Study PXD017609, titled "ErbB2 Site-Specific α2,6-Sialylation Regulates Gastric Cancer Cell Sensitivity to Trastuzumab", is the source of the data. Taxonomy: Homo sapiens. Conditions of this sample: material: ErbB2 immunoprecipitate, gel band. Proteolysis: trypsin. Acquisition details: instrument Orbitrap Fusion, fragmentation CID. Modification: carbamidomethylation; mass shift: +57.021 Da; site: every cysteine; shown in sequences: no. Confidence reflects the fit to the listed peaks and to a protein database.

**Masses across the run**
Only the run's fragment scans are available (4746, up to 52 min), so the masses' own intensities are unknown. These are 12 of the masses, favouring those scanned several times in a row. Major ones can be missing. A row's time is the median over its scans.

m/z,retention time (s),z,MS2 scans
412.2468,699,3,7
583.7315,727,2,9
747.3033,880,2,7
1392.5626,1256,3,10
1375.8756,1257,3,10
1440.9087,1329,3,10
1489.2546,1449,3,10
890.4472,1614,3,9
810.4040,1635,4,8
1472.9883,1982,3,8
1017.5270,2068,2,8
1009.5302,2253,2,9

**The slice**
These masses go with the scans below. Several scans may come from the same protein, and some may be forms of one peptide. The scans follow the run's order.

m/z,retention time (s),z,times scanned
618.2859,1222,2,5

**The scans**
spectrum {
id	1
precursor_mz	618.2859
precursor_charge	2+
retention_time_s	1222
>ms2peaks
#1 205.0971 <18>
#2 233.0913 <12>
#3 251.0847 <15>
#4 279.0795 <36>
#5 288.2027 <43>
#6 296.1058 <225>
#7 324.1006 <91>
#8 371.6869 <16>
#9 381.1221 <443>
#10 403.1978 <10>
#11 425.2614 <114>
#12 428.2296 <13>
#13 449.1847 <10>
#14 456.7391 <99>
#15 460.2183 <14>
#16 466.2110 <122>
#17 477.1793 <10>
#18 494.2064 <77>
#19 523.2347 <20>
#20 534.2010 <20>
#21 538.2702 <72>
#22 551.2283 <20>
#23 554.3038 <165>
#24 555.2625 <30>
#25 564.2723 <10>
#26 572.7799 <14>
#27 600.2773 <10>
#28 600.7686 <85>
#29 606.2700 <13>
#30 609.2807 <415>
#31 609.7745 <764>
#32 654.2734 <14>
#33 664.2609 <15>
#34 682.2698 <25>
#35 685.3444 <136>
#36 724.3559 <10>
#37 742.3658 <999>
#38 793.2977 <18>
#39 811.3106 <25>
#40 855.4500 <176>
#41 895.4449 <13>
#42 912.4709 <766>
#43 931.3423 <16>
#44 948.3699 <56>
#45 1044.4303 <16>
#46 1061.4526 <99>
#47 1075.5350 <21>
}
Possible identities:
#1 CYGLGMEHLR [firm]
From: Receptor tyrosine-protein kinase erbB-2 (ERBB2, P04626)
Labelled peaks:
y2	288.20
a2	296.11
b2	324.10
y6++	371.69
b3	381.12
y3	425.26
y7++	428.23
y8++	456.74
a4	466.21
b4	494.21
a5	523.23
y9++	538.27
b5	551.23
y4	554.30
precursor-H2O++	609.28
precursor-NH3++	609.77
a6	654.27
b6-H2O	664.26
b6	682.27
y5	685.34
y6-H2O	724.36
y6	742.37
b7-H2O	793.30
b7	811.31
y7	855.45
y8-NH3	895.44
y8	912.47
b8	948.37
b9	1061.45
y9	1075.54

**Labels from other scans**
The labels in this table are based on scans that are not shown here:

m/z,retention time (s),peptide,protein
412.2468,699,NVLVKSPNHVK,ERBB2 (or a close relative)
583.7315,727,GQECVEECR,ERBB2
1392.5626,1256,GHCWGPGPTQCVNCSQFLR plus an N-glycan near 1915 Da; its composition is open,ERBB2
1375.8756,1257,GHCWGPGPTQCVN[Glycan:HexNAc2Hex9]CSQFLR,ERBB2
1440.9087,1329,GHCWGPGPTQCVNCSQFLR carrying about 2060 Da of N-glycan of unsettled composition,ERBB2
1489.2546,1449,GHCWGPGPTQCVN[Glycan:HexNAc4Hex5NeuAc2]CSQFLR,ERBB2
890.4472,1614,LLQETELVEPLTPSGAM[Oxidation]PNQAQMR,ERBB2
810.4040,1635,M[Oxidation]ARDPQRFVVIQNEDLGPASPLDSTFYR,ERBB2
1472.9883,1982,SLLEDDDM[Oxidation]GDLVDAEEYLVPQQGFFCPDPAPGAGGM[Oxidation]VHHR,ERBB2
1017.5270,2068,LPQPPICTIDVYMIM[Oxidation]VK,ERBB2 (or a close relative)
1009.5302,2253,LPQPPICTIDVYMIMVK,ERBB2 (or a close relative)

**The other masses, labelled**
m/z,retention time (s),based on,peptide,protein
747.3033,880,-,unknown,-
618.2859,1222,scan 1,CYGLGMEHLR,ERBB2